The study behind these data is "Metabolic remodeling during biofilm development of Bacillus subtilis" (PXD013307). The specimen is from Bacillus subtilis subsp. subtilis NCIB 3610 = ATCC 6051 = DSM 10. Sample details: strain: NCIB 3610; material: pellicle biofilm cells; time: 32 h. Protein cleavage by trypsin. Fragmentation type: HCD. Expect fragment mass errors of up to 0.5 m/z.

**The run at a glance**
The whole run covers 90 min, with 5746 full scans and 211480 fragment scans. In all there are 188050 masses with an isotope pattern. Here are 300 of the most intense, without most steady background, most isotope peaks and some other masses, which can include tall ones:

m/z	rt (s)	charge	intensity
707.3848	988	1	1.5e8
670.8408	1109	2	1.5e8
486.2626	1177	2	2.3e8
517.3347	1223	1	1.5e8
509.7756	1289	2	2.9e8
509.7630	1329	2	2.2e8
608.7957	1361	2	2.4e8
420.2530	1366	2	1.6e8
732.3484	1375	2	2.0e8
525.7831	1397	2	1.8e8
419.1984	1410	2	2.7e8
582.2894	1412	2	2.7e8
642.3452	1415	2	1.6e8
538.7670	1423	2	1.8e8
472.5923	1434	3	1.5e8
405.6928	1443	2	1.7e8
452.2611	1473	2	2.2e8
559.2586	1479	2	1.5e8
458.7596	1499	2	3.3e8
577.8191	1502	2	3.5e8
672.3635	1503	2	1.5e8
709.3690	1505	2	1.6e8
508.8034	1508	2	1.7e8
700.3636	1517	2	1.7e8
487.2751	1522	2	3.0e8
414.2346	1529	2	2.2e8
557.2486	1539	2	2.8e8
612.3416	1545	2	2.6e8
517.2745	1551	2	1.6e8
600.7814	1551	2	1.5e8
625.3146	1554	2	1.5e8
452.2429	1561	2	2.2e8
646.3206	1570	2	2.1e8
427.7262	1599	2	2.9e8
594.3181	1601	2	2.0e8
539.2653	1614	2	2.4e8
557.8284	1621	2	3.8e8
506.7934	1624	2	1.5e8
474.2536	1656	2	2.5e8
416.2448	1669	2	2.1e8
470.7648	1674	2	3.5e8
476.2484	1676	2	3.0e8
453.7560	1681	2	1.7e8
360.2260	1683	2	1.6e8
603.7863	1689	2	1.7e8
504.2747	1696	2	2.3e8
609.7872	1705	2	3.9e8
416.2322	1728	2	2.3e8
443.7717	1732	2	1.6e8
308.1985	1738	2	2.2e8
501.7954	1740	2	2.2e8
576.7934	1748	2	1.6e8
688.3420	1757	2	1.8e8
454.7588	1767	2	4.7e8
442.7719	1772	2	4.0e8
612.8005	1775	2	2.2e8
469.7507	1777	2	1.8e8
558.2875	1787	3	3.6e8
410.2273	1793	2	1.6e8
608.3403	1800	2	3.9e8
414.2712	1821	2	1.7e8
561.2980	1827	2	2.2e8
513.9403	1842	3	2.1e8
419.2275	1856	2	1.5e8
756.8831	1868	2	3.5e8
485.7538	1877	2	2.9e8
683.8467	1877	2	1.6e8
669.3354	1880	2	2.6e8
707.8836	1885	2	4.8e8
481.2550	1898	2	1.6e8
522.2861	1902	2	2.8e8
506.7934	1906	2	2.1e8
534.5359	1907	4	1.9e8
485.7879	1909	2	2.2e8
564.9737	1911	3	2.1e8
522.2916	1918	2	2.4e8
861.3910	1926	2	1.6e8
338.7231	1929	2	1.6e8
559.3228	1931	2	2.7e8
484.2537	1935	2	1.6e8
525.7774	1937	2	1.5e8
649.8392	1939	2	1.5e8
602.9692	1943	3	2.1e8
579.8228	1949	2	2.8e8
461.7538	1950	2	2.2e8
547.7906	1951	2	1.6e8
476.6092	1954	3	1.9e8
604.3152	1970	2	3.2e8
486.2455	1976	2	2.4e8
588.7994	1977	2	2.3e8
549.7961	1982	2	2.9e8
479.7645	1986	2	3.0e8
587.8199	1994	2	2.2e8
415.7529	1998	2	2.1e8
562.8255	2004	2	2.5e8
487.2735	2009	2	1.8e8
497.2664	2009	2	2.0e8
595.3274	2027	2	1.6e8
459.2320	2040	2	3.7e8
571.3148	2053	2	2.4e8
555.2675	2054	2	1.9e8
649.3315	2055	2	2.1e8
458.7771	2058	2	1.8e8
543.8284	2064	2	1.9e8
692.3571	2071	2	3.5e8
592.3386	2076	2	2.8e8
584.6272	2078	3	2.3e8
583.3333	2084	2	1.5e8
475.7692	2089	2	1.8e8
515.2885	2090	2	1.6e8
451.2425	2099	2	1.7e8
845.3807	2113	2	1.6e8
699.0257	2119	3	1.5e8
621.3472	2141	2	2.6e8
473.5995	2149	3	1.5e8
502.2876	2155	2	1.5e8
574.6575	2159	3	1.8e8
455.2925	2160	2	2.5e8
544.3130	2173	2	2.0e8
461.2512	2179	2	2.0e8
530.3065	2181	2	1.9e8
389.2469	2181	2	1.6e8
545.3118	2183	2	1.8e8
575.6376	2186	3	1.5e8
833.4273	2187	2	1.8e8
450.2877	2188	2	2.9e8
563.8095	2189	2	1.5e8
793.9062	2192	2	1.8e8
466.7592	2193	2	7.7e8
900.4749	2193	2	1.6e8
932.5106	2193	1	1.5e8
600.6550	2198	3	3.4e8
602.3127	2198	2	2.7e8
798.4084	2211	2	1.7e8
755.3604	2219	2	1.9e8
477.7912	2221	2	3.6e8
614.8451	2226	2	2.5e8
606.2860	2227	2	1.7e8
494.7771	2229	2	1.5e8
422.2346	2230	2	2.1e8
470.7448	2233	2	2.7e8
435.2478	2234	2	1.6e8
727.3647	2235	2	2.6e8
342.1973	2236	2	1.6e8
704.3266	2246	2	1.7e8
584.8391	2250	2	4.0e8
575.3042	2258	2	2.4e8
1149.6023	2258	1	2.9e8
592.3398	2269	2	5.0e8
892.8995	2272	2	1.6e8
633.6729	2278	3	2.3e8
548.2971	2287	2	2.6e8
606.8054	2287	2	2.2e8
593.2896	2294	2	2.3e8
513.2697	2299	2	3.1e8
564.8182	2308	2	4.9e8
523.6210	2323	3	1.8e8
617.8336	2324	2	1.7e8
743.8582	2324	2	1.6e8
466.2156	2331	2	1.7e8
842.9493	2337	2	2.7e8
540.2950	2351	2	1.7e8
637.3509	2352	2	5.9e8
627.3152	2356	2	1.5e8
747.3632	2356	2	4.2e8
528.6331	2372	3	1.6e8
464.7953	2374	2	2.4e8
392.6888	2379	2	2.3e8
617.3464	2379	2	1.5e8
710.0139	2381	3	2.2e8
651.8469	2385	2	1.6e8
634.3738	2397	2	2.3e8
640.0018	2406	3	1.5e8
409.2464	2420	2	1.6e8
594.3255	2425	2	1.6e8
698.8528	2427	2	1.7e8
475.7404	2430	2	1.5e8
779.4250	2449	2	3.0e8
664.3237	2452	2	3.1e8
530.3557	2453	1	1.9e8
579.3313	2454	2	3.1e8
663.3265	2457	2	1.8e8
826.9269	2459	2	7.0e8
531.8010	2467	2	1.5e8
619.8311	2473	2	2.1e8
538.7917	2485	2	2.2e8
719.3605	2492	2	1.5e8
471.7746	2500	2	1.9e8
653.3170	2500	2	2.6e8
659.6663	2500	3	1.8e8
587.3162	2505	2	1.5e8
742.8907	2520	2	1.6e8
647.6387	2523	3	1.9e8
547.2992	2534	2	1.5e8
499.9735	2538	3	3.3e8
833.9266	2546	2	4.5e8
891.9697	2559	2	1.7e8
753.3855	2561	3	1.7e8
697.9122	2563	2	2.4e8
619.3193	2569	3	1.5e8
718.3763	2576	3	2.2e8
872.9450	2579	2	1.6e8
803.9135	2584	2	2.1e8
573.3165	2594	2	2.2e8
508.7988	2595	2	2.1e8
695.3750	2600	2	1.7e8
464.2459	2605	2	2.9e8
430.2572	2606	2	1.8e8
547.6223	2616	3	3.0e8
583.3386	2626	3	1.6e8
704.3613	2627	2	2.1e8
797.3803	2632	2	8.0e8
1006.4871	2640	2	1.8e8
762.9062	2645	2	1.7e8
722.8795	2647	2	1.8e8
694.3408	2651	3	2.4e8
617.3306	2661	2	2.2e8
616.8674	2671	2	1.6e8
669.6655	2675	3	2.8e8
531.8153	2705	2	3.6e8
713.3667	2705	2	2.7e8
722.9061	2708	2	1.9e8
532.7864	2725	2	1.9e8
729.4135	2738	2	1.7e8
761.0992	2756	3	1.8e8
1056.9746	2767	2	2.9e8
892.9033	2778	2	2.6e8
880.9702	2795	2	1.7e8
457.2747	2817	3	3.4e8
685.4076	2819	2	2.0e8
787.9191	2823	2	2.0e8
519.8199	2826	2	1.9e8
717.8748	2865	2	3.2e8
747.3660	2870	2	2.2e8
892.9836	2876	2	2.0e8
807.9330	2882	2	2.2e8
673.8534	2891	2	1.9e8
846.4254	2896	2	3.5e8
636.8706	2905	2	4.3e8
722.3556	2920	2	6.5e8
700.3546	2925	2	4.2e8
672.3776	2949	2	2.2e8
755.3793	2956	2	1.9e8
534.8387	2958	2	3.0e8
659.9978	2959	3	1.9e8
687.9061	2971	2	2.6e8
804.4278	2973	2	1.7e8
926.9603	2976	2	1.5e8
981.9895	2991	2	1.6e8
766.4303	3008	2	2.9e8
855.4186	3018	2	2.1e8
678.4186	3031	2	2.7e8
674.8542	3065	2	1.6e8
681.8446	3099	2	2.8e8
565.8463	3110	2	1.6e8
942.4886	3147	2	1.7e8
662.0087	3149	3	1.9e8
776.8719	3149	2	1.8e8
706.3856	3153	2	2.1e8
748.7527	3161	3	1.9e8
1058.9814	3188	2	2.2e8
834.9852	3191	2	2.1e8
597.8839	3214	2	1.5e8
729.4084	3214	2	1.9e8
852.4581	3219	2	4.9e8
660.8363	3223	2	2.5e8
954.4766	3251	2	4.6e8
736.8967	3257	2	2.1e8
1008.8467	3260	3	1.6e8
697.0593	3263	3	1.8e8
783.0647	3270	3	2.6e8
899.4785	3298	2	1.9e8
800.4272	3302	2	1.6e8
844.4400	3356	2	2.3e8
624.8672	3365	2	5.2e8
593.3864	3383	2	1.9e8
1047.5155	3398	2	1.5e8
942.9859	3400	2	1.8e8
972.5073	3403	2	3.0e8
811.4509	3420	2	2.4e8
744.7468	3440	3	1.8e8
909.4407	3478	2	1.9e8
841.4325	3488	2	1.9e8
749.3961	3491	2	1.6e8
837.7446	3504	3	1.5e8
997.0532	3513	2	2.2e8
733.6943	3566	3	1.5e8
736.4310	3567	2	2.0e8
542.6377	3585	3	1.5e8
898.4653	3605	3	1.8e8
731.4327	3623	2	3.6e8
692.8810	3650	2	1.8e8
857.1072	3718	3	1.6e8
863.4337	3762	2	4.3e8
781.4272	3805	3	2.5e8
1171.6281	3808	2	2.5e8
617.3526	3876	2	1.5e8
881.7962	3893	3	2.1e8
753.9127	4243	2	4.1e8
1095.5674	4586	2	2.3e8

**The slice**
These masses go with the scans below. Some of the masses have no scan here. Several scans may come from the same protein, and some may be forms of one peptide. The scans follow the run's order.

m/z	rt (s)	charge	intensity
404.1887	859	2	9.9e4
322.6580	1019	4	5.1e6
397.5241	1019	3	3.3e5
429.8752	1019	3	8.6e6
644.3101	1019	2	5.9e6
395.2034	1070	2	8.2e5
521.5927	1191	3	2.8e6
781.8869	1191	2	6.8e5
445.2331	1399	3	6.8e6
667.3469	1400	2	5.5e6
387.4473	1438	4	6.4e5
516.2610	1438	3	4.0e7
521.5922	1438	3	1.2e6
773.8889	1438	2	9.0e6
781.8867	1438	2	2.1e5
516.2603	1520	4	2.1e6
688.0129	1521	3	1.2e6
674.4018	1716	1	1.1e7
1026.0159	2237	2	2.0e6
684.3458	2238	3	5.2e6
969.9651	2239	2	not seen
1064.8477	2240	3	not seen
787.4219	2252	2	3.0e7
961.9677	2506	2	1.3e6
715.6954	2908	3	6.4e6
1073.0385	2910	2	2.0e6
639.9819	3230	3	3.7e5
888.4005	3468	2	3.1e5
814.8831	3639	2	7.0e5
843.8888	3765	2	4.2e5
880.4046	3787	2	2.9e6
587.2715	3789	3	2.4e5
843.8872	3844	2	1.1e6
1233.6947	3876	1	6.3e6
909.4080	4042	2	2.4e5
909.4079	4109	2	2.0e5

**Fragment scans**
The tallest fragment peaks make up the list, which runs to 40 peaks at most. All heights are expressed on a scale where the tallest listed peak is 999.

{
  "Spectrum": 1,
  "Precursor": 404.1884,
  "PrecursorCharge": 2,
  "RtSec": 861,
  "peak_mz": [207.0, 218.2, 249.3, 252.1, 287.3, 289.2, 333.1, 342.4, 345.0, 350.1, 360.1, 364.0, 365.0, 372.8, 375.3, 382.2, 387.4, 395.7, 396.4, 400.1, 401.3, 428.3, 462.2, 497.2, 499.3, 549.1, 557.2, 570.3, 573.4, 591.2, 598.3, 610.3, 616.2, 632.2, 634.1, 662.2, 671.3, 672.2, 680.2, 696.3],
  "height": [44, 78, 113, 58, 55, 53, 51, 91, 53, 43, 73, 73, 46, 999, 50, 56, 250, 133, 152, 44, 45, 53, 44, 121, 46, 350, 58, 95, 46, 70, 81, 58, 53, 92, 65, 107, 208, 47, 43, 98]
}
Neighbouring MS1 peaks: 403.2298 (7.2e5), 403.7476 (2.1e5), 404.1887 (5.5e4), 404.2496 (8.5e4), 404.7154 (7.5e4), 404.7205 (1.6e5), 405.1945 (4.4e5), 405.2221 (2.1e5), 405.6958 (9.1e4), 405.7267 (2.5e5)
Sequence: no peptide assigned

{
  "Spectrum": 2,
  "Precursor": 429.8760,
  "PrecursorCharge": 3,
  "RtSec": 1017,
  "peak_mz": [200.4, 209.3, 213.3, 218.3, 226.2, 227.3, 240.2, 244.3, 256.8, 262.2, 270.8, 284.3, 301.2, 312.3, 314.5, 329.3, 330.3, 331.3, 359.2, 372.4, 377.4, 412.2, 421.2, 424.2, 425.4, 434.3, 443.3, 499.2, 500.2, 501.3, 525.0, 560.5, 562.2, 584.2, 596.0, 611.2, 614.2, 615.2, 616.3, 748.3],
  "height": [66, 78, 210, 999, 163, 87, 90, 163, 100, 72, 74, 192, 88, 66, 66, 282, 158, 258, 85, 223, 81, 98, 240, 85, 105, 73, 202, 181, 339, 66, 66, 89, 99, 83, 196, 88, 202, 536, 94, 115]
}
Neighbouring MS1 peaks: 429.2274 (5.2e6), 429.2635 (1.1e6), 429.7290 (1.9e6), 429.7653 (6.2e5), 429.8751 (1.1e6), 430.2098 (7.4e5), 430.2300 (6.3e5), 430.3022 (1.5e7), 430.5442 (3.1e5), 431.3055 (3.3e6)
Sequence: PAAYHSVHYDK [secure, 99%]
Peaks accounted for: 213.3: y3 2+, 240.2: b3, 262.2: y2, 270.8: b5 2+, 314.5: b6 2+, 331.3: y5 2+, 424.2: prec-H2O 3+, 425.4: y3, 434.3: y7-H2O 2+, 443.3: y7 2+, 525.0: y8 2+, 560.5: y9 2+, 562.2: y4, 596.0: y10 2+, 748.3: y6

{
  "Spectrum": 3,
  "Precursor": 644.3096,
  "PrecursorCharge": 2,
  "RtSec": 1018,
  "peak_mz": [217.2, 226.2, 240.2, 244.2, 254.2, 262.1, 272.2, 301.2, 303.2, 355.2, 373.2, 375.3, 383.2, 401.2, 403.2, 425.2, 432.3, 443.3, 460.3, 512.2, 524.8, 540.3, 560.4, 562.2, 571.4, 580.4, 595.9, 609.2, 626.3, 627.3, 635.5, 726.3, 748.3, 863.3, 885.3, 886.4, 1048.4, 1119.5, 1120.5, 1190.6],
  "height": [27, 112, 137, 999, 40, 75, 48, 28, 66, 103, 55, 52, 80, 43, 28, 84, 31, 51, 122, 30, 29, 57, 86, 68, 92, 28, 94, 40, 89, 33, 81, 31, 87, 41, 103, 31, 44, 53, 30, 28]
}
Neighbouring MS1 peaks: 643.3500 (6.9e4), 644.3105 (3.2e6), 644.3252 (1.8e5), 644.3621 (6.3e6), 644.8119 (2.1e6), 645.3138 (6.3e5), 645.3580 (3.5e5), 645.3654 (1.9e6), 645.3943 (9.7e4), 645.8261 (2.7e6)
The same neutral mass as scan 2, at another charge and at about the same time. Shared peaks include that scan's y2, y3, y4, y6, y7 2+, y8 2+, y9 2+ and y10 2+.
Sequence: PAAYHSVHYDK [secure, 99%]
Peaks accounted for: 240.2: b3, 244.2: y2-H2O, 262.1: y2, 375.3: a4, 403.2: b4, 425.2: y3, 432.3: b8 2+, 443.3: y7 2+, 512.2: a5, 524.8: y8 2+, 540.3: b5, 560.4: y9 2+, 562.2: y4, 571.4: b10 2+, 595.9: y10 2+, 609.2: b6-H2O, 627.3: b6, 635.5: prec-H2O 2+, 726.3: b7, 748.3: y6, 863.3: b8, 885.3: y7, 886.4: y7 M+1, 1048.4: y8, 1119.5: y9, 1120.5: y9 M+1, 1190.6: y10

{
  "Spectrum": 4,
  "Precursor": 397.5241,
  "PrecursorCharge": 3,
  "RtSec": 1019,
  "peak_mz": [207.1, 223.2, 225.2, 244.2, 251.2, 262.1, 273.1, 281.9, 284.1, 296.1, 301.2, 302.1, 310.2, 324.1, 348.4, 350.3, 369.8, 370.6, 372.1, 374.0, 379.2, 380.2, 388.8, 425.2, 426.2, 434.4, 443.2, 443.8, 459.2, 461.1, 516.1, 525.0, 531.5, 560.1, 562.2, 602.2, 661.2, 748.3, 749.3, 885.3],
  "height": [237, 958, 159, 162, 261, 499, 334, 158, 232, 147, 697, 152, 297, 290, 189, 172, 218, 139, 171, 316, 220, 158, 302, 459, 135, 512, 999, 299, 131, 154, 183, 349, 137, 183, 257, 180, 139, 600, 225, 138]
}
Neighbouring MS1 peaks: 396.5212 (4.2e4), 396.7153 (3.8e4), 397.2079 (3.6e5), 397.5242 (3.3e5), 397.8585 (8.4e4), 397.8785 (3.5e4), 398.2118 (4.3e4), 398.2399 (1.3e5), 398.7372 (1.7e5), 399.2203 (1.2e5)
Compared with scan 3, the neutral mass is about 97.05 Da lighter. The two peak together, so the shorter may have broken off the longer in the ion source. Shared peaks include that scan's y2, y3, y4, y6, y7, y8 2+ and y9 2+.
Sequence: AAYHSVHYDK [secure, 99%]
Peaks accounted for: 262.1: y2, 350.3: y8 3+, 425.2: y3, 426.2: y3 M+1, 443.2: b4 or y7 2+, 525.0: y8 2+, 560.1: y9 2+, 562.2: y4, 661.2: y5, 748.3: y6, 749.3: y6 M+1, 885.3: y7

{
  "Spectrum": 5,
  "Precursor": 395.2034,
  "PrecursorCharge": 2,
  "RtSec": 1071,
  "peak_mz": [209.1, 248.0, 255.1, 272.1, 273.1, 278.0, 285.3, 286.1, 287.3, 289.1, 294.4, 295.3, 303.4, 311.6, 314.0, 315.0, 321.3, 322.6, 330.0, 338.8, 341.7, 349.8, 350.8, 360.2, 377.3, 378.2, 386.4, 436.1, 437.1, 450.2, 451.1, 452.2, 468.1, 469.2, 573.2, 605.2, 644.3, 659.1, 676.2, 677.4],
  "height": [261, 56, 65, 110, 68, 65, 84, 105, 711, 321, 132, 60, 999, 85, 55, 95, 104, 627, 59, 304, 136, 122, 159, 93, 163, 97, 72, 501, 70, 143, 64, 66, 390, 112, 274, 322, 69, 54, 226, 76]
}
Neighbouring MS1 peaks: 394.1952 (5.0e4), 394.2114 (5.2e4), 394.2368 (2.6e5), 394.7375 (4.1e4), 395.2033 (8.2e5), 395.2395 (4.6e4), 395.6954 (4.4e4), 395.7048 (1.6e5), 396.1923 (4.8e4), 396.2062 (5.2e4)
Sequence: no reliable match

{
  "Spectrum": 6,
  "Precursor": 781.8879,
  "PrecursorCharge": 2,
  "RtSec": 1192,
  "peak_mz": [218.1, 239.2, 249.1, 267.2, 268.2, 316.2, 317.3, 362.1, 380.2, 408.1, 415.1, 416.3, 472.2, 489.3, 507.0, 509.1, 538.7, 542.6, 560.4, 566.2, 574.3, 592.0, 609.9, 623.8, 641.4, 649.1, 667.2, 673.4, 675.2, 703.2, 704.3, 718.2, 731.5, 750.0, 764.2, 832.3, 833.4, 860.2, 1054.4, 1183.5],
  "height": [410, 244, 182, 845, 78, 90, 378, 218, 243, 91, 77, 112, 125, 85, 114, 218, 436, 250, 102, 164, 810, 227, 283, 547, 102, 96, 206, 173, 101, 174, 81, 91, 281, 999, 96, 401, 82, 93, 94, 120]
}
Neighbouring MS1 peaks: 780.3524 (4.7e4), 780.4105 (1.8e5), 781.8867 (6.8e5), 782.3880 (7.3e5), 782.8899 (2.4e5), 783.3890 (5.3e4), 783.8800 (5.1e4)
Sequence: HEIEGHEPM(+15.99)AVVAK [secure, 99%]
Peaks accounted for: 218.1: y2, 239.2: a2, 249.1: b2-H2O, 267.2: b2, 317.3: y3, 362.1: b3-H2O, 380.2: b3, 416.3: y4, 509.1: b4, 538.7: b9 2+, 566.2: b5, 574.3: b10 2+, 623.8: b11 2+, 649.1: y12 2+, 673.4: b12 2+, 703.2: b6, 704.3: b6 M+1, 731.5: y7, 832.3: b7, 833.4: b7 M+1, 1054.4: y10, 1183.5: y11

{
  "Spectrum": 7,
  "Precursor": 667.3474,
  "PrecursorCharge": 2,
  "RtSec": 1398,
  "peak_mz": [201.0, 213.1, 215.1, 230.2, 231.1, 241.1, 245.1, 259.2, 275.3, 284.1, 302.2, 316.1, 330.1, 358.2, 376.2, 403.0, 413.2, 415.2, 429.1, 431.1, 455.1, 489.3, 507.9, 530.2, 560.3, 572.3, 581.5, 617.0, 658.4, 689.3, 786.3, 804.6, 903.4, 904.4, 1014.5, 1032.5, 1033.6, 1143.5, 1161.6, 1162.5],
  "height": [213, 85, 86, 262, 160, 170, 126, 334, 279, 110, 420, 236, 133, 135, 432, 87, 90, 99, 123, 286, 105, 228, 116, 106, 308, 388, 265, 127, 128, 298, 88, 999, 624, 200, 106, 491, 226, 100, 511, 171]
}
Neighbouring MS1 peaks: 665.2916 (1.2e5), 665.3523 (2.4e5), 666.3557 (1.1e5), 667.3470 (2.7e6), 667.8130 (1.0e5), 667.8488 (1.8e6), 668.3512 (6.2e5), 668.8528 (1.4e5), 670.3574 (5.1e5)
Sequence: TAEEVDEALTKK [secure, 99%]
Peaks accounted for: 275.3: y2, 284.1: b3-H2O, 302.2: b3, 358.2: y3-H2O, 376.2: y3, 403.0: a4 or y7 2+, 413.2: b4-H2O, 431.1: b4, 489.3: y4, 507.9: y9-H2O 2+, 530.2: b5, 560.3: y5, 572.3: y10-H2O 2+, 581.5: y10 2+, 617.0: y11 2+, 658.4: prec-H2O 2+, 689.3: y6, 804.6: y7, 903.4: y8, 904.4: y8 M+1, 1014.5: y9-H2O, 1032.5: y9, 1033.6: y9 M+1, 1143.5: y10-H2O, 1161.6: y10, 1162.5: y10 M+1

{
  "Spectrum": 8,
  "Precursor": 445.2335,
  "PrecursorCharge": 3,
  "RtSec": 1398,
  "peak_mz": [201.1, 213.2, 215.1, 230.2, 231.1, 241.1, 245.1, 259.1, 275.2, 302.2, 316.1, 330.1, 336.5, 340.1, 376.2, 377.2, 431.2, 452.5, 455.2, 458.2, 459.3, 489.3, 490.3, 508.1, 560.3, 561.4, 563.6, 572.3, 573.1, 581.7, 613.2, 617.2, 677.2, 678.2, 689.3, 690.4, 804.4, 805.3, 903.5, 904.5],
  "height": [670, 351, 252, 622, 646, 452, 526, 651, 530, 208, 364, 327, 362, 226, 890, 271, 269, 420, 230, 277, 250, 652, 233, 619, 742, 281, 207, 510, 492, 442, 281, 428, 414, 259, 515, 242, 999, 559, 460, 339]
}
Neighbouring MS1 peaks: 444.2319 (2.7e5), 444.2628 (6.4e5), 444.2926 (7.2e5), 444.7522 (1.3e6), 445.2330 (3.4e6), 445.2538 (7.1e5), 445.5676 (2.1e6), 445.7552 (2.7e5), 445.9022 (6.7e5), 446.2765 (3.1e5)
The same neutral mass as scan 7, in a different charge state and at about the same time. Recurring here: that scan's y3, y4, y5, y6, y7, y8, y10 2+ and y11 2+.
Sequence: TAEEVDEALTKK [secure, 99%]
Peaks accounted for: 245.1: y4 2+, 275.2: y2, 302.2: b3 or y8 3+, 376.2: y3, 377.2: y3 M+1, 431.2: b4, 452.5: y8 2+, 489.3: y4, 490.3: y4 M+1, 560.3: y5, 561.4: y5 M+1, 581.7: y10 2+, 617.2: y11 2+, 689.3: y6, 690.4: y6 M+1, 804.4: y7, 805.3: y7 M+1, 903.5: y8, 904.5: y8 M+1

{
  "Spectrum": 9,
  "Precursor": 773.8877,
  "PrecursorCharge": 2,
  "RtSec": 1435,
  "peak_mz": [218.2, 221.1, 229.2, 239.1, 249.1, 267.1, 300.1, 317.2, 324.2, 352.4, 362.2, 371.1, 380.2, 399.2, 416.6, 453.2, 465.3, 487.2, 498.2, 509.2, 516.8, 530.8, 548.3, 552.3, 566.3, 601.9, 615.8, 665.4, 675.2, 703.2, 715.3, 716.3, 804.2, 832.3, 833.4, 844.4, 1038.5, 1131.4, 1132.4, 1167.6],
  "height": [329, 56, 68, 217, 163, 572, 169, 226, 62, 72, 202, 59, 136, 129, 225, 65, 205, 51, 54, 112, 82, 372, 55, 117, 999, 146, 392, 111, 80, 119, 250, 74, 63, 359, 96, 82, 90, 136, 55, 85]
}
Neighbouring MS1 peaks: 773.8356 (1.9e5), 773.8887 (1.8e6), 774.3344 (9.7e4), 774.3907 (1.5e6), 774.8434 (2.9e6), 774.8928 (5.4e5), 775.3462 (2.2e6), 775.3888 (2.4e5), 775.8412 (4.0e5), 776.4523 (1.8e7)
Relative to scan 6, the neutral mass is about 16.00 Da lighter. The peaks in common include scan 6's b2, b3, b4, b5, b6, b7, y2 and y3. Shifted by that mass, divided by the ion's charge: that scan's b9 2+ to 530.8, b11 2+ to 615.8, b12 2+ to 665.4, y7 to 715.3, y10 to 1038.5.
Sequence: HEIEGHEPMAVVAK [secure, 99%]
Peaks accounted for: 218.2: y2, 239.1: a2, 249.1: b2-H2O, 267.1: b2, 300.1: y3-NH3, 317.2: y3, 352.4: a3, 362.2: b3-H2O, 380.2: b3, 399.2: y4-NH3, 465.3: b8 2+, 487.2: y5, 509.2: b4, 530.8: b9 2+, 548.3: b5-H2O, 566.3: b5, 615.8: b11 2+, 665.4: b12 2+, 675.2: a6, 703.2: b6, 715.3: y7, 716.3: y7 M+1, 804.2: a7, 832.3: b7, 833.4: b7 M+1, 844.4: y8, 1038.5: y10, 1131.4: b10, 1132.4: b10 M+1, 1167.6: y11

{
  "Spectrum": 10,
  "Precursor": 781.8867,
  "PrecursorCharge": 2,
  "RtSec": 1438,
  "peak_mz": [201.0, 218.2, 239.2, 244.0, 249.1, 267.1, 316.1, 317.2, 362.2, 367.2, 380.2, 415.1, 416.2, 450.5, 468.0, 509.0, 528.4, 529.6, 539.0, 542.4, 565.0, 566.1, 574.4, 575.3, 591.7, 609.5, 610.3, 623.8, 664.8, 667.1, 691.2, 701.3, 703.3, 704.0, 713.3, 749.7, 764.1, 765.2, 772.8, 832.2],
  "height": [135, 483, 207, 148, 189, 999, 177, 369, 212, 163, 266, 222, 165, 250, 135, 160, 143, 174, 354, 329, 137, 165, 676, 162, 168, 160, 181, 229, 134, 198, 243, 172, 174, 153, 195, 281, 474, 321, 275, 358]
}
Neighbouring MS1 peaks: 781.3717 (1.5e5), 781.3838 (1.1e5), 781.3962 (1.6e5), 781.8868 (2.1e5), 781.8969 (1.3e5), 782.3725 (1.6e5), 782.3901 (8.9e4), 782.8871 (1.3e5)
Same precursor as scan 6, but 4 min later. Shared peaks include scan 6's b3, b5, b6, b7, b9 2+, b10 2+, y2 and y3.
Sequence: HEIEGHEPM(+15.99)AVVAK [secure, 99%]
Peaks accounted for: 218.2: y2, 249.1: b2-H2O, 267.1: b2, 317.2: y3, 362.2: b3-H2O, 380.2: b3, 539.0: b9 2+, 566.1: b5, 574.4: b10 2+, 703.3: b6, 772.8: prec-H2O 2+, 832.2: b7

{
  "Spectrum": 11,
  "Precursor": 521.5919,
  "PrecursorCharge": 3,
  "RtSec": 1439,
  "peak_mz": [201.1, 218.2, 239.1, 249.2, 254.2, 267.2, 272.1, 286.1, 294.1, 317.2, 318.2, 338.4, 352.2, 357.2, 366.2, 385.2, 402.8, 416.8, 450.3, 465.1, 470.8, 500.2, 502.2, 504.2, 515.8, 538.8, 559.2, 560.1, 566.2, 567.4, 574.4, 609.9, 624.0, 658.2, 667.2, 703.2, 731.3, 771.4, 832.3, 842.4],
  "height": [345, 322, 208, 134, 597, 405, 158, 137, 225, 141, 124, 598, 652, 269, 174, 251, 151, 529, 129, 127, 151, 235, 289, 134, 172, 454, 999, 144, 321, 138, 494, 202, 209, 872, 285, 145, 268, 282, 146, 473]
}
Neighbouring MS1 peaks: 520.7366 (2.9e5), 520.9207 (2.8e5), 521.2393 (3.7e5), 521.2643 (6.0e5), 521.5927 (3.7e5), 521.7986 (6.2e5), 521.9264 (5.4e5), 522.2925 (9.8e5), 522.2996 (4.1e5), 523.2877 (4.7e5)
Same neutral mass as scan 10, at another charge and at about the same time. Recurring here: scan 10's b2, b5, b6, b7, b9 2+, b10 2+, y2 and y3.
Sequence: HEIEGHEPM(+15.99)AVVAK [secure, 99%]
Peaks accounted for: 218.2: y2, 239.1: a2, 249.2: b2-H2O, 267.2: b2, 317.2: y3, 366.2: y7 2+, 416.8: b7 2+, 465.1: b8 2+, 515.8: prec-H2O 3+, 538.8: b9 2+, 566.2: b5, 574.4: b10 2+, 624.0: b11 2+, 703.2: b6, 731.3: y7, 832.3: b7

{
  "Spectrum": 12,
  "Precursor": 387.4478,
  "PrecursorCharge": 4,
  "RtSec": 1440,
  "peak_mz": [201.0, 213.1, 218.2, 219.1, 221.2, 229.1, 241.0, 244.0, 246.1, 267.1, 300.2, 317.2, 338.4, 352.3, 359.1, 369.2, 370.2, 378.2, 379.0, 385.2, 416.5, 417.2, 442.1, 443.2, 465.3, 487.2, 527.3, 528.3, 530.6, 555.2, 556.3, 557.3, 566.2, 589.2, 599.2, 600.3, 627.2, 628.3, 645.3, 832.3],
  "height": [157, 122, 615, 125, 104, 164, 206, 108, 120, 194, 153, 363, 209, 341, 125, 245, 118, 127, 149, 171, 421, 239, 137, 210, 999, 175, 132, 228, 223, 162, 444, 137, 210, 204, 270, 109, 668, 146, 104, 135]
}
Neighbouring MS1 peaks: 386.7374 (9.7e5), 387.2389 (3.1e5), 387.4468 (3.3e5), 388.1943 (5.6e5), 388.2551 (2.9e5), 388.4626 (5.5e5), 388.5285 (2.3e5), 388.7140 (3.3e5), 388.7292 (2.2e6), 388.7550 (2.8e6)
The same neutral mass as scan 9, in a different charge state and at about the same time. Recurring here: scan 9's b2, b7, b8 2+, b9 2+, y2, y3 and y5.
Sequence: HEIEGHEPMAVVAK [secure, 99%]
Peaks accounted for: 218.2: y2, 267.1: b2, 300.2: y3-NH3, 317.2: y3, 352.3: a3 or b6 2+, 416.5: y4 or b7 2+, 465.3: b8 2+, 487.2: y5, 530.6: b9 2+, 566.2: b5 or b10 2+, 832.3: b7

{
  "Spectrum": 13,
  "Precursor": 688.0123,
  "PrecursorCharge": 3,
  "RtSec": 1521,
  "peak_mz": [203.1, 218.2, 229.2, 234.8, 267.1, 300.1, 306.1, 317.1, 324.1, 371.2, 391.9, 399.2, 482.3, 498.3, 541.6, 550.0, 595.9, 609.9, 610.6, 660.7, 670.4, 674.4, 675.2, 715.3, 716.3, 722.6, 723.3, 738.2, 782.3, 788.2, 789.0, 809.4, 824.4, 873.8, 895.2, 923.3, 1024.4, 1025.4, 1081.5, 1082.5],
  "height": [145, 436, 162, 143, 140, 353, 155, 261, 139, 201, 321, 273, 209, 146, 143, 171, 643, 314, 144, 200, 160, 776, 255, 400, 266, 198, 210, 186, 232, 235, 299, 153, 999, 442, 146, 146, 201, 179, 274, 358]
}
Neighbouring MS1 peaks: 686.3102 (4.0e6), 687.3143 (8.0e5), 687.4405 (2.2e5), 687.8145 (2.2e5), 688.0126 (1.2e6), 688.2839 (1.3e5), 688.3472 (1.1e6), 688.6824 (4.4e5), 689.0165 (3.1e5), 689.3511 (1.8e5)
Compared with scan 12, the neutral mass is about 515.25 Da heavier. Recurring here: that scan's y2 and y3. Shifted by that mass, divided by the ion's charge: that scan's b2 to 782.3 (b6 here), b8 2+ to 723.3 (b12 2+ here), b9 2+ to 788.2 (b13 2+ here).
Sequence: MVERHEIEGHEPMAVVAK [secure, 99%]
Peaks accounted for: 203.1: a2, 218.2: y2, 300.1: y3-NH3, 317.1: y3, 391.9: b6 2+, 399.2: y4-NH3, 482.3: y9-H2O 2+ or b12 3+, 498.3: b4-H2O, 541.6: b9 2+, 609.9: b10 2+, 674.4: b11 2+, 715.3: y7, 723.3: b12 2+, 782.3: b6, 788.2: b13 2+, 824.4: b14 2+, 873.8: b15 2+, 923.3: b16 2+, 1024.4: b8, 1081.5: b9

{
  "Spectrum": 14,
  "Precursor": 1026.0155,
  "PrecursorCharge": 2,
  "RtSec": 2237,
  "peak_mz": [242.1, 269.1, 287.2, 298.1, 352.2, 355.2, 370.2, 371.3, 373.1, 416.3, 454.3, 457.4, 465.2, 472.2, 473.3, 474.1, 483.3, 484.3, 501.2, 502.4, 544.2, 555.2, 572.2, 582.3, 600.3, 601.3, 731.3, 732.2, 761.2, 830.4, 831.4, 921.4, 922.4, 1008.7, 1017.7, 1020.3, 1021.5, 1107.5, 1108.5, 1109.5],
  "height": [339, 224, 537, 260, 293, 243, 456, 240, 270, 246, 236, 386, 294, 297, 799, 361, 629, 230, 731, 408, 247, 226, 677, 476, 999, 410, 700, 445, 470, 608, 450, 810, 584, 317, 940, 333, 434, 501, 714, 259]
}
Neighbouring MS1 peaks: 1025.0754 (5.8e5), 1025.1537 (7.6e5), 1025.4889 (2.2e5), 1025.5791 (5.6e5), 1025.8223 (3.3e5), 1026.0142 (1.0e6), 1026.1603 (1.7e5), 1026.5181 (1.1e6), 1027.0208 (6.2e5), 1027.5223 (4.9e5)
Sequence: KGTTLVMVNSVC(+57.02)GC(+57.02)AGGIAR [secure, 99%]
Peaks accounted for: 269.1: b3-H2O, 287.2: b3, 370.2: b4-H2O, 416.3: y4, 473.3: y5, 501.2: b5, 544.2: y6, 582.3: b6-H2O, 600.3: b6, 601.3: b6 M+1, 731.3: b7, 761.2: y8, 830.4: b8, 921.4: y9, 922.4: y9 M+1, 1020.3: y10, 1107.5: y11

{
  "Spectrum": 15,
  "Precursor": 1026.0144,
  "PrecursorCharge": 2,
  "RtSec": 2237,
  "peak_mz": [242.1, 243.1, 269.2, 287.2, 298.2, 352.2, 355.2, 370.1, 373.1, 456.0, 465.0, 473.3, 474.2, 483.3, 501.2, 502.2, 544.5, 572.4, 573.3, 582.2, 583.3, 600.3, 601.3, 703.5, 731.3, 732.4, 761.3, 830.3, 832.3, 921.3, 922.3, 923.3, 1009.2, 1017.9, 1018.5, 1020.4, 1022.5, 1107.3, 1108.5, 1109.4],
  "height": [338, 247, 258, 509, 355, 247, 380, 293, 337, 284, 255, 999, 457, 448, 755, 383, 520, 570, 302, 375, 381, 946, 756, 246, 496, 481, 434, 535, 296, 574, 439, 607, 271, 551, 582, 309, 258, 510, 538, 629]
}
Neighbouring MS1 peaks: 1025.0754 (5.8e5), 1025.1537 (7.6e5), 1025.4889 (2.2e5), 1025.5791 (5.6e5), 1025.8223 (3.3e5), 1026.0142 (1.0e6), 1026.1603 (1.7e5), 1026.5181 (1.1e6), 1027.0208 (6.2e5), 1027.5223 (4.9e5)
Same precursor as scan 14 and at about the same time. The peaks in common include scan 14's b6, b7, b8, y5, y8, y9, y10 and y11.
Sequence: KGTTLVMVNSVC(+57.02)GC(+57.02)AGGIAR [secure, 99%]
Peaks accounted for: 269.2: b3-H2O, 287.2: b3, 370.1: b4-H2O, 473.3: y5, 483.3: b5-H2O, 501.2: b5, 582.2: b6-H2O, 583.3: b6-NH3, 600.3: b6, 731.3: b7, 761.3: y8, 830.3: b8, 832.3: y16 2+, 921.3: y9, 1020.4: y10, 1107.3: y11

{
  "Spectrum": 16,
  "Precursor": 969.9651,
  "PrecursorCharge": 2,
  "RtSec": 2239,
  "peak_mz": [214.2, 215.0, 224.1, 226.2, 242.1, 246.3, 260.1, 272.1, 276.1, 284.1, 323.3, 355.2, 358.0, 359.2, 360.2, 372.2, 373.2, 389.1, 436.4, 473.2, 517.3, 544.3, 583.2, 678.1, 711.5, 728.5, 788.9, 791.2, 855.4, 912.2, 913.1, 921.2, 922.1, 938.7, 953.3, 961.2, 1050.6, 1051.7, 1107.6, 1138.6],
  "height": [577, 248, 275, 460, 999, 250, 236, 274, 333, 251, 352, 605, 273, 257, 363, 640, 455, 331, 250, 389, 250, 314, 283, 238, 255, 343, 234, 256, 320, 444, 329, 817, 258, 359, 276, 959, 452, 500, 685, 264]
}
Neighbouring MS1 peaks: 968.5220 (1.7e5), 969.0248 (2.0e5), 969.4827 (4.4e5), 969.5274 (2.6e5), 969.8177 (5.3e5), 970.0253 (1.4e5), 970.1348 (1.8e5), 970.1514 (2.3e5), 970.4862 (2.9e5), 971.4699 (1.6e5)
Compared with scan 15, this peptide measures about 112.10 Da lighter. Recurring here: scan 15's y5, y9 and y11.
Sequence: GTTLVM(+15.99)VNSVC(+57.02)GC(+57.02)AGGIAR [probable, 90%]
Peaks accounted for: 242.1: b3-H2O, 246.3: y2, 260.1: b3, 355.2: b4-H2O, 473.2: y5, 544.3: y6, 921.2: y9, 922.1: y9 M+1, 961.2: prec-H2O 2+, 1107.6: y11

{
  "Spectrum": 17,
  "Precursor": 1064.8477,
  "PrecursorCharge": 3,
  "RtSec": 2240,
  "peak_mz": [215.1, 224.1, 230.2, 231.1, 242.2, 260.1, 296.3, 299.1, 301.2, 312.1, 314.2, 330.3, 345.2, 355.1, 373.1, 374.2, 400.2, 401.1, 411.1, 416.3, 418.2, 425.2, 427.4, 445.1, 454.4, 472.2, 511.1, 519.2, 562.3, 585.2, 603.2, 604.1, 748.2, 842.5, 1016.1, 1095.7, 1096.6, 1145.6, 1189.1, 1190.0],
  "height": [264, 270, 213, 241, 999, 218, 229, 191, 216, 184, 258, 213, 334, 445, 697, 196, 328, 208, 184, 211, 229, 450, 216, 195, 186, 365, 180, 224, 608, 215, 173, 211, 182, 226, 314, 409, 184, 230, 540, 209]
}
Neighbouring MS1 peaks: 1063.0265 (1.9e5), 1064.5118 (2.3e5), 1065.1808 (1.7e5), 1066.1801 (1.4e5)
Sequence: GTTLVMVNSVC(+57.02)GC(+57.02)AGGIARPAAYHSVHYDK via the M+1 peak [probable, 90%]
Peaks accounted for: 242.2: b3-H2O, 260.1: b3, 345.2: a4, 355.1: b4-H2O, 373.1: b4, 374.2: b4 M+1, 425.2: y3, 472.2: b5, 562.3: y4, 585.2: b6-H2O, 603.2: b6, 748.2: y6, 1095.7: y20 2+

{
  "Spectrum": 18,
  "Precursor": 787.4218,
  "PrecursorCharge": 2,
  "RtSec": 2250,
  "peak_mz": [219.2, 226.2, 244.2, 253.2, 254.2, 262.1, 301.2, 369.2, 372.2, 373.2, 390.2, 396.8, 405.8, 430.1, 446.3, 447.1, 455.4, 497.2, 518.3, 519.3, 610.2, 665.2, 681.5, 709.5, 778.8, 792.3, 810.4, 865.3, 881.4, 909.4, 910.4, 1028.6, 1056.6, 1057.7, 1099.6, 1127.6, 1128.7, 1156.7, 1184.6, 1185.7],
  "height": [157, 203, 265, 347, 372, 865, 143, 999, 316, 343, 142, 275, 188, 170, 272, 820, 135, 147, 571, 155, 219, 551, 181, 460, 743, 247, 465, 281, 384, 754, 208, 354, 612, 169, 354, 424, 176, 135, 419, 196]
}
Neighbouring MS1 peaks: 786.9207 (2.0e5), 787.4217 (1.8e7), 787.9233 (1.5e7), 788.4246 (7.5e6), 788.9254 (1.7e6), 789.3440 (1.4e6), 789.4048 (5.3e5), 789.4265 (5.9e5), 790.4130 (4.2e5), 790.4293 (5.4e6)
Sequence: RPDQLVTVFAGQDK [secure, 99%]
Peaks accounted for: 226.2: a2, 244.2: y2-H2O, 254.2: b2, 262.1: y2, 369.2: b3, 390.2: y3, 405.8: b7 2+, 430.1: y4-NH3, 447.1: y4, 455.4: b8 2+, 497.2: b4, 518.3: y5, 519.3: y5 M+1, 610.2: b5, 665.2: y6, 681.5: a6, 709.5: b6 or y13 2+, 792.3: b7-H2O, 810.4: b7, 865.3: y8, 909.4: b8, 910.4: b8 M+1, 1056.6: b9, 1057.7: b9 M+1, 1127.6: b10, 1128.7: b10 M+1, 1156.7: a11, 1184.6: b11, 1185.7: b11 M+1

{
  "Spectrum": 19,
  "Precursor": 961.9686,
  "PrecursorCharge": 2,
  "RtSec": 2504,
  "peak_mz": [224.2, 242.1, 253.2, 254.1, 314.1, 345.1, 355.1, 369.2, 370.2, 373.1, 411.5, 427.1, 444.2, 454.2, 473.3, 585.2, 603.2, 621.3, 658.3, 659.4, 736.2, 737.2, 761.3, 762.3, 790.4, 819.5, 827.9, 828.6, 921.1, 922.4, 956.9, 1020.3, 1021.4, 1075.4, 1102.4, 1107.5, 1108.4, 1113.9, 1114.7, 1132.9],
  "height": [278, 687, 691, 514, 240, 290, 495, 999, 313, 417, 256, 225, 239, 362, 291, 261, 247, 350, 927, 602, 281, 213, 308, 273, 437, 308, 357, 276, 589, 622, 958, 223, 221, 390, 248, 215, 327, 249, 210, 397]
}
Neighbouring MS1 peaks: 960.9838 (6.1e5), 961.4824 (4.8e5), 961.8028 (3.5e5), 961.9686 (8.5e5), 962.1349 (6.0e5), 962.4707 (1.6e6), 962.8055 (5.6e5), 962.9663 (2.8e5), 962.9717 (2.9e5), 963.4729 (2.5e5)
Against scan 16, this peptide measures about 15.99 Da lighter. The peaks in common include scan 16's y5, y9 and y11.
Sequence: GTTLVMVNSVC(+57.02)GC(+57.02)AGGIAR [probable, 90%]
Peaks accounted for: 242.1: b3-H2O, 345.1: a4, 355.1: b4-H2O, 373.1: b4, 444.2: a5, 454.2: b5-H2O, 473.3: y5, 585.2: b6-H2O, 603.2: b6, 761.3: y8, 921.1: y9, 1020.3: y10, 1107.5: y11

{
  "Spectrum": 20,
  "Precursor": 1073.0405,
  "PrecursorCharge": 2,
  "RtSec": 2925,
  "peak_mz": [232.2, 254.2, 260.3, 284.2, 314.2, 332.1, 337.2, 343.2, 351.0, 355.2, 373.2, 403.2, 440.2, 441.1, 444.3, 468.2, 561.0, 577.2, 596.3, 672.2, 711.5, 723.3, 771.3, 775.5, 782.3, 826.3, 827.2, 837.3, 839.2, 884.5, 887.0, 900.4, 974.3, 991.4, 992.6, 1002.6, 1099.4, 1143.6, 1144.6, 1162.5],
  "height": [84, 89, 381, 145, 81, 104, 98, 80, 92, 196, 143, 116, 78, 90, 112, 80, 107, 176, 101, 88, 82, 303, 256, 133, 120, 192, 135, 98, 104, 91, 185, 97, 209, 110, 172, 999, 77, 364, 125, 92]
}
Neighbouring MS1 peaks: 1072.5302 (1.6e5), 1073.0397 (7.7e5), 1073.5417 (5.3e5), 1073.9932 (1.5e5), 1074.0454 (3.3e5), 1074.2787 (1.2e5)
Sequence: ARDYFEGYPPSSPSFAILK [secure, 99%]
Peaks accounted for: 260.3: y2, 343.2: b3, 355.2: y3-H2O, 373.2: y3, 444.3: y4, 775.5: y7, 782.3: b6, 839.2: b7, 887.0: b16 2+, 974.3: a8, 1002.6: b8, 1099.4: b9, 1143.6: y11, 1144.6: y11 M+1

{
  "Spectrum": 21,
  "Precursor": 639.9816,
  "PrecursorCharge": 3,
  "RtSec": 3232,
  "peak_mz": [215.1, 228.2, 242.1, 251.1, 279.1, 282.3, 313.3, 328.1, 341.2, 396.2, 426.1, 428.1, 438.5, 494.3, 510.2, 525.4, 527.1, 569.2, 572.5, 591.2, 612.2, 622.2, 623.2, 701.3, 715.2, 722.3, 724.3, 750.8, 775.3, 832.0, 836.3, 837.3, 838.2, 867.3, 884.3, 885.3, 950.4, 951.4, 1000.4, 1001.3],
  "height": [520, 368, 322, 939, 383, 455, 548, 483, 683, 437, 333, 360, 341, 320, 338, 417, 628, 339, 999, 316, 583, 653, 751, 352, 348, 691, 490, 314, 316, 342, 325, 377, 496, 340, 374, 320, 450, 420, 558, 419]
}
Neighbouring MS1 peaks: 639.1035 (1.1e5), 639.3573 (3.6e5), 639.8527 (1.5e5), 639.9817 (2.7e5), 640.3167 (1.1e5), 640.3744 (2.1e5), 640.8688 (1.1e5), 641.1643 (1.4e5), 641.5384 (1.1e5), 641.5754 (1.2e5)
Sequence: DYFEGYPPSSPSFAILK [probable, 90%]
Peaks accounted for: 251.1: a2, 279.1: b2, 426.1: b3, 572.5: y11 2+ or b10 2+, 591.2: y5, 612.2: b5, 775.3: b6 or y7

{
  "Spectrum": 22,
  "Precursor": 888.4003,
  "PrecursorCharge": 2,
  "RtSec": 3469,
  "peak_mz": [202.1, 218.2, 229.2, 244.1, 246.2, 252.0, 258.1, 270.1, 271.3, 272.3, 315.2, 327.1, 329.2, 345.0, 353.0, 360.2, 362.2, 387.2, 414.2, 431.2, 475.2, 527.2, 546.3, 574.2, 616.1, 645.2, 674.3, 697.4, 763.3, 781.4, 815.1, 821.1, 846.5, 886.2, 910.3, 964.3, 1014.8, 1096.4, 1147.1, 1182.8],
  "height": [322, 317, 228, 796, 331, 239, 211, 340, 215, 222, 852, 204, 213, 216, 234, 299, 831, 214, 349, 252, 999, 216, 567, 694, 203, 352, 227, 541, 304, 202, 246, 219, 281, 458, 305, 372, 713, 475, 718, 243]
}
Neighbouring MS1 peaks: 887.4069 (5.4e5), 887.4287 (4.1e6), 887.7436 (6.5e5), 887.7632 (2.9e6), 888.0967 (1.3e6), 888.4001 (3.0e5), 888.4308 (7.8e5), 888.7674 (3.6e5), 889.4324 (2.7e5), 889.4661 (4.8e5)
Sequence: MNMDFNLFM(+15.99)NDIVR [probable, 90%]
Peaks accounted for: 218.2: a2, 229.2: b2-NH3, 246.2: b2, 360.2: b3-NH3, 387.2: y3, 475.2: b4-NH3, 616.1: y5, 763.3: y6, 910.3: y7

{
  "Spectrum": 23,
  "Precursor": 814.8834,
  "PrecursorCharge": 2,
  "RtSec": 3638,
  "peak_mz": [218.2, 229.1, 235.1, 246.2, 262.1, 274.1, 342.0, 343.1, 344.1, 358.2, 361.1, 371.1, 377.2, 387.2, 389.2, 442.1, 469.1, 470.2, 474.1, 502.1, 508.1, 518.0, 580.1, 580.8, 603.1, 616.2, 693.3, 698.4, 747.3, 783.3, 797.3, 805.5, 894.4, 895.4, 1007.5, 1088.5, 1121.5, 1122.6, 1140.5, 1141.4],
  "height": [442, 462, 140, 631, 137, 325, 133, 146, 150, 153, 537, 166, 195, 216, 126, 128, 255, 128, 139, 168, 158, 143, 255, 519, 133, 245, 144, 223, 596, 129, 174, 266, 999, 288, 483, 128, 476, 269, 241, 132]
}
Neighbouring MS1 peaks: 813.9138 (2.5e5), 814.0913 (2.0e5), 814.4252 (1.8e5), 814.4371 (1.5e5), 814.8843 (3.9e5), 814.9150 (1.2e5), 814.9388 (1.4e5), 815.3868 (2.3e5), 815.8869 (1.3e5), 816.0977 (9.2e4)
Sequence: NMDFNLFMNDIVR [secure, 99%]
Peaks accounted for: 218.2: a2, 246.2: b2, 274.1: y2, 343.1: b3-H2O, 344.1: b3-NH3, 361.1: b3, 387.2: y3, 502.1: y4, 508.1: b4, 616.2: y5, 747.3: y6, 894.4: y7, 895.4: y7 M+1, 1007.5: y8, 1121.5: y9, 1122.6: y9 M+1

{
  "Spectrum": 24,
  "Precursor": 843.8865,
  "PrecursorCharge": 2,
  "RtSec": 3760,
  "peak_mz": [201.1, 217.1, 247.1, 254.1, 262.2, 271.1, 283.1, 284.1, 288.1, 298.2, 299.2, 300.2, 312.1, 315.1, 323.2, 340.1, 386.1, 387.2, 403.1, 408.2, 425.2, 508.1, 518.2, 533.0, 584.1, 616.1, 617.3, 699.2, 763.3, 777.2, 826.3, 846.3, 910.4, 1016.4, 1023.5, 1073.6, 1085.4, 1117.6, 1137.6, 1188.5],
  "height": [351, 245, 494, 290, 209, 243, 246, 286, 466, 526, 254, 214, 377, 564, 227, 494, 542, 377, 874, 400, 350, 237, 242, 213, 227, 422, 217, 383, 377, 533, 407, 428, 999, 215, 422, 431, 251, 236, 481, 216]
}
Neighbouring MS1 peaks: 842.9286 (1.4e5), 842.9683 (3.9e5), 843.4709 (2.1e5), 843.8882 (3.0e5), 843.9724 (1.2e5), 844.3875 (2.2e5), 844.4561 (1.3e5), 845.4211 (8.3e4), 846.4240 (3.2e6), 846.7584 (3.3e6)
Sequence: (+42.01)-NMDFNLFM(+15.99)NDIVR [secure, 99%]
Peaks accounted for: 271.1: b2-NH3, 288.1: b2, 386.1: b3-NH3, 403.1: b3, 533.0: b4-NH3, 763.3: y6, 777.2: b6, 910.4: y7, 1023.5: y8, 1137.6: y9

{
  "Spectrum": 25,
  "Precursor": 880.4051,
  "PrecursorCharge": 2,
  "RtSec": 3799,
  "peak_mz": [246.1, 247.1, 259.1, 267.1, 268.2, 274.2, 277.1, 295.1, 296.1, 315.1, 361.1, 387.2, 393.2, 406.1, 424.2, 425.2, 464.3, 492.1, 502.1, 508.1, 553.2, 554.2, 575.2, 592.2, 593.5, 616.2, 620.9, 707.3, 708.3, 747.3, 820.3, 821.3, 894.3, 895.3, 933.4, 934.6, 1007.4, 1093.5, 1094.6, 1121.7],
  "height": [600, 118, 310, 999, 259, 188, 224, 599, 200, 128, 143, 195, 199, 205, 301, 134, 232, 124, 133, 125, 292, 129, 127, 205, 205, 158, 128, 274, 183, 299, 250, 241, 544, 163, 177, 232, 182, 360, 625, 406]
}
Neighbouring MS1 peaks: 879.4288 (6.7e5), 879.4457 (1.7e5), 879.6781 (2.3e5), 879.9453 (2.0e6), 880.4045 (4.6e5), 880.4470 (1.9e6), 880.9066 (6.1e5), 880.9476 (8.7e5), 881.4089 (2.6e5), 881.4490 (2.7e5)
Relative to scan 22, this peptide measures about 15.99 Da lighter. Shared peaks include scan 22's b2, y3 and y5. Shifted by that mass: scan 22's y6 to 747.3, y7 to 894.3.
Sequence: MNMDFNLFMNDIVR [secure, 99%]
Peaks accounted for: 246.1: b2, 274.2: y2, 387.2: y3, 464.3: a4, 492.1: b4, 502.1: y4, 616.2: y5, 747.3: y6, 894.3: y7, 895.3: y7 M+1, 1007.4: y8, 1121.7: y9

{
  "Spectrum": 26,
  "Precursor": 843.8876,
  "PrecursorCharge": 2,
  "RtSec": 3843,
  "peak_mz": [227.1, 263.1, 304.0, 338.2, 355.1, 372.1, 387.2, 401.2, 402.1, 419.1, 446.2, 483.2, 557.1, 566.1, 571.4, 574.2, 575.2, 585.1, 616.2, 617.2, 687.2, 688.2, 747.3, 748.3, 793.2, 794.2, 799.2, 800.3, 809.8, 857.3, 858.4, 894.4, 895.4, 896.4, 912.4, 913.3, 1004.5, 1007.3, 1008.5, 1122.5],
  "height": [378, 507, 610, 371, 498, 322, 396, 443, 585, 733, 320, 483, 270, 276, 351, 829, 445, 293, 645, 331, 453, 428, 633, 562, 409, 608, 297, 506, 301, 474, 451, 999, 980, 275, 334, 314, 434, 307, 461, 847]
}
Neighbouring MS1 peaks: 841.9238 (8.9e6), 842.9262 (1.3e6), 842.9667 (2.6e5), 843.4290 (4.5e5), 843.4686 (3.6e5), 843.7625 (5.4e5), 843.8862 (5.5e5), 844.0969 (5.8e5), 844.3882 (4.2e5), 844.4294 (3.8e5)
Compared with scan 23, the neutral mass is about 58.01 Da heavier. Shared peaks include that scan's y3, y5, y6, y7 and y8. Shifted by that mass: scan 23's b2 to 304.0, b3 to 419.1, b4 to 566.1.
Sequence: (+42.01)-NM(+15.99)DFNLFMNDIVR [secure, 99%]
Peaks accounted for: 304.0: b2, 387.2: y3, 402.1: b3-NH3, 419.1: b3, 566.1: b4, 616.2: y5, 617.2: y5 M+1, 747.3: y6, 894.4: y7, 1007.3: y8

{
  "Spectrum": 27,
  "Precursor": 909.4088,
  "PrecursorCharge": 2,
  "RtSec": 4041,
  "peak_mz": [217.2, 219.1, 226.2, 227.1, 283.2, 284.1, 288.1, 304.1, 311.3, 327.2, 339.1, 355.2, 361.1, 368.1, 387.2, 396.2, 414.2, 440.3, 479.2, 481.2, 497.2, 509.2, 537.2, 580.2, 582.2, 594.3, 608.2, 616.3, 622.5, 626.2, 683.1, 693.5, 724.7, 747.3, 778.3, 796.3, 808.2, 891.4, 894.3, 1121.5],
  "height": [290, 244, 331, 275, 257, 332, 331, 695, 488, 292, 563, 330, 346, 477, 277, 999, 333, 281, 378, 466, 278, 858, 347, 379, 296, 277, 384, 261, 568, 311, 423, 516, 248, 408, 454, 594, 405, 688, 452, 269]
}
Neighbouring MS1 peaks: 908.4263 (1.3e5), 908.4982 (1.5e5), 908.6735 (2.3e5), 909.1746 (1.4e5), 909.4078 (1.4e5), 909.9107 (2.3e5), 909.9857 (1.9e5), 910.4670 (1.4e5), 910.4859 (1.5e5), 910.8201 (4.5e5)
Against scan 22, the neutral mass is about 42.02 Da heavier. Shared peaks include scan 22's y3 and y5. Shifted by that mass: scan 22's b2 to 288.1.
Sequence: (+42.01)-MNM(+15.99)DFNLFMNDIVR [uncertain, 60%]; or (+42.01)-M(+15.99)NMDFNLFMNDIVR [outside chance, 30%]
The site of the modification is ambiguous.
Peaks accounted for, taking the likeliest candidate: 288.1: b2, 387.2: y3, 616.3: y5, 747.3: y6, 894.3: y7, 1121.5: y9

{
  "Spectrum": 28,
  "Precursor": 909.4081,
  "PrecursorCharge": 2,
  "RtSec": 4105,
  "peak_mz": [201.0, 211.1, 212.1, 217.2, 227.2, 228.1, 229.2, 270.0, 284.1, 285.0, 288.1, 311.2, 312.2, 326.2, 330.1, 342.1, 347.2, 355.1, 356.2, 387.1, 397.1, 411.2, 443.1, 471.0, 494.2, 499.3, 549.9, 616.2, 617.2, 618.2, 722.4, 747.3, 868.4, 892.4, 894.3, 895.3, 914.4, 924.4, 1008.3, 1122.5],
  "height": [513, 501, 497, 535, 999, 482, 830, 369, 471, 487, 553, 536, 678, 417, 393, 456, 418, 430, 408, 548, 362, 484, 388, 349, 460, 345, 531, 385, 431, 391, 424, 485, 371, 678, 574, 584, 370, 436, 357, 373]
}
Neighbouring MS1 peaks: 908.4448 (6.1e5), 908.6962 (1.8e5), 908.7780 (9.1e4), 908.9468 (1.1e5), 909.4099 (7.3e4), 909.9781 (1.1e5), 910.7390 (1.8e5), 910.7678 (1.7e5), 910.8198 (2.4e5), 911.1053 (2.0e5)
Relative to scan 22, the neutral mass is about 42.02 Da heavier. The peaks in common include that scan's y3 and y5. Moved by the same mass: scan 22's b2 to 288.1.
Sequence: (+42.01)-MNM(+15.99)DFNLFMNDIVR [probable, 85%]
Peaks accounted for: 288.1: b2, 387.1: y3, 549.9: b4, 616.2: y5, 747.3: y6, 894.3: y7, 924.4: b7

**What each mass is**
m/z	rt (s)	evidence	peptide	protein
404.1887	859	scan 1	no label	-
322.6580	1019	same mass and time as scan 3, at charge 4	PAAYHSVHYDK	brxB
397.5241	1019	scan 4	AAYHSVHYDK	brxB
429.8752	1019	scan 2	PAAYHSVHYDK	brxB
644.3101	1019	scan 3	PAAYHSVHYDK	brxB
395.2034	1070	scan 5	no label	-
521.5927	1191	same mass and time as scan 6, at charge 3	HEIEGHEPM(+15.99)AVVAK	brxB
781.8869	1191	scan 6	HEIEGHEPM(+15.99)AVVAK	brxB
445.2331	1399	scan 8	TAEEVDEALTKK	brxB
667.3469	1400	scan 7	TAEEVDEALTKK	brxB
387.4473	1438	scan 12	HEIEGHEPMAVVAK	brxB
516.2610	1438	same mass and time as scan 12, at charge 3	HEIEGHEPMAVVAK	brxB
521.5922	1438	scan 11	HEIEGHEPM(+15.99)AVVAK	brxB
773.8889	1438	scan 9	HEIEGHEPMAVVAK	brxB
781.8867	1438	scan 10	HEIEGHEPM(+15.99)AVVAK	brxB
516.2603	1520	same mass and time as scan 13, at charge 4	MVERHEIEGHEPMAVVAK	brxB
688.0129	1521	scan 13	MVERHEIEGHEPMAVVAK	brxB
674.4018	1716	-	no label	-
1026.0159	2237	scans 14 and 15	KGTTLVMVNSVC(+57.02)GC(+57.02)AGGIAR	brxB
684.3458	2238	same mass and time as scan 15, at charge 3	KGTTLVMVNSVC(+57.02)GC(+57.02)AGGIAR	brxB
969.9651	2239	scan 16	GTTLVM(+15.99)VNSVC(+57.02)GC(+57.02)AGGIAR	brxB
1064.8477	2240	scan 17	GTTLVMVNSVC(+57.02)GC(+57.02)AGGIARPAAYHSVHYDK via the M+1 peak	brxB
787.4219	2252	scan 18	RPDQLVTVFAGQDK	brxB
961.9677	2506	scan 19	GTTLVMVNSVC(+57.02)GC(+57.02)AGGIAR	brxB
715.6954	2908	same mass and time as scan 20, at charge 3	ARDYFEGYPPSSPSFAILK	brxB
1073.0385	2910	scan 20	ARDYFEGYPPSSPSFAILK	brxB
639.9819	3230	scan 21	DYFEGYPPSSPSFAILK	brxB
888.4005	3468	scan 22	MNMDFNLFM(+15.99)NDIVR	brxB
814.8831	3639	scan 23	NMDFNLFMNDIVR	brxB
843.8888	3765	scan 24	(+42.01)-NMDFNLFM(+15.99)NDIVR	brxB
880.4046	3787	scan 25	MNMDFNLFMNDIVR	brxB
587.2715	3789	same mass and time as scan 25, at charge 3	MNMDFNLFMNDIVR	brxB
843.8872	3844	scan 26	(+42.01)-NM(+15.99)DFNLFMNDIVR	brxB
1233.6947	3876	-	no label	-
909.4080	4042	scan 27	(+42.01)-MNM(+15.99)DFNLFMNDIVR (site uncertain)	brxB
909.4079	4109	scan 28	(+42.01)-MNM(+15.99)DFNLFMNDIVR	brxB

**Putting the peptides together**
- Scans 2, 3, 4, 6, 7, 8, 9, 10, 11, 12, 13, 14, 15, 16, 17, 18, 19, 20, 21, 22, 23, 24, 25, 26, 27 and 28: 13 peptides of Bacilliredoxin BrxB (brxB, P54534). These scans cover residues 1-14, 30-85, 91-109 and 116-133 of its 145 residues.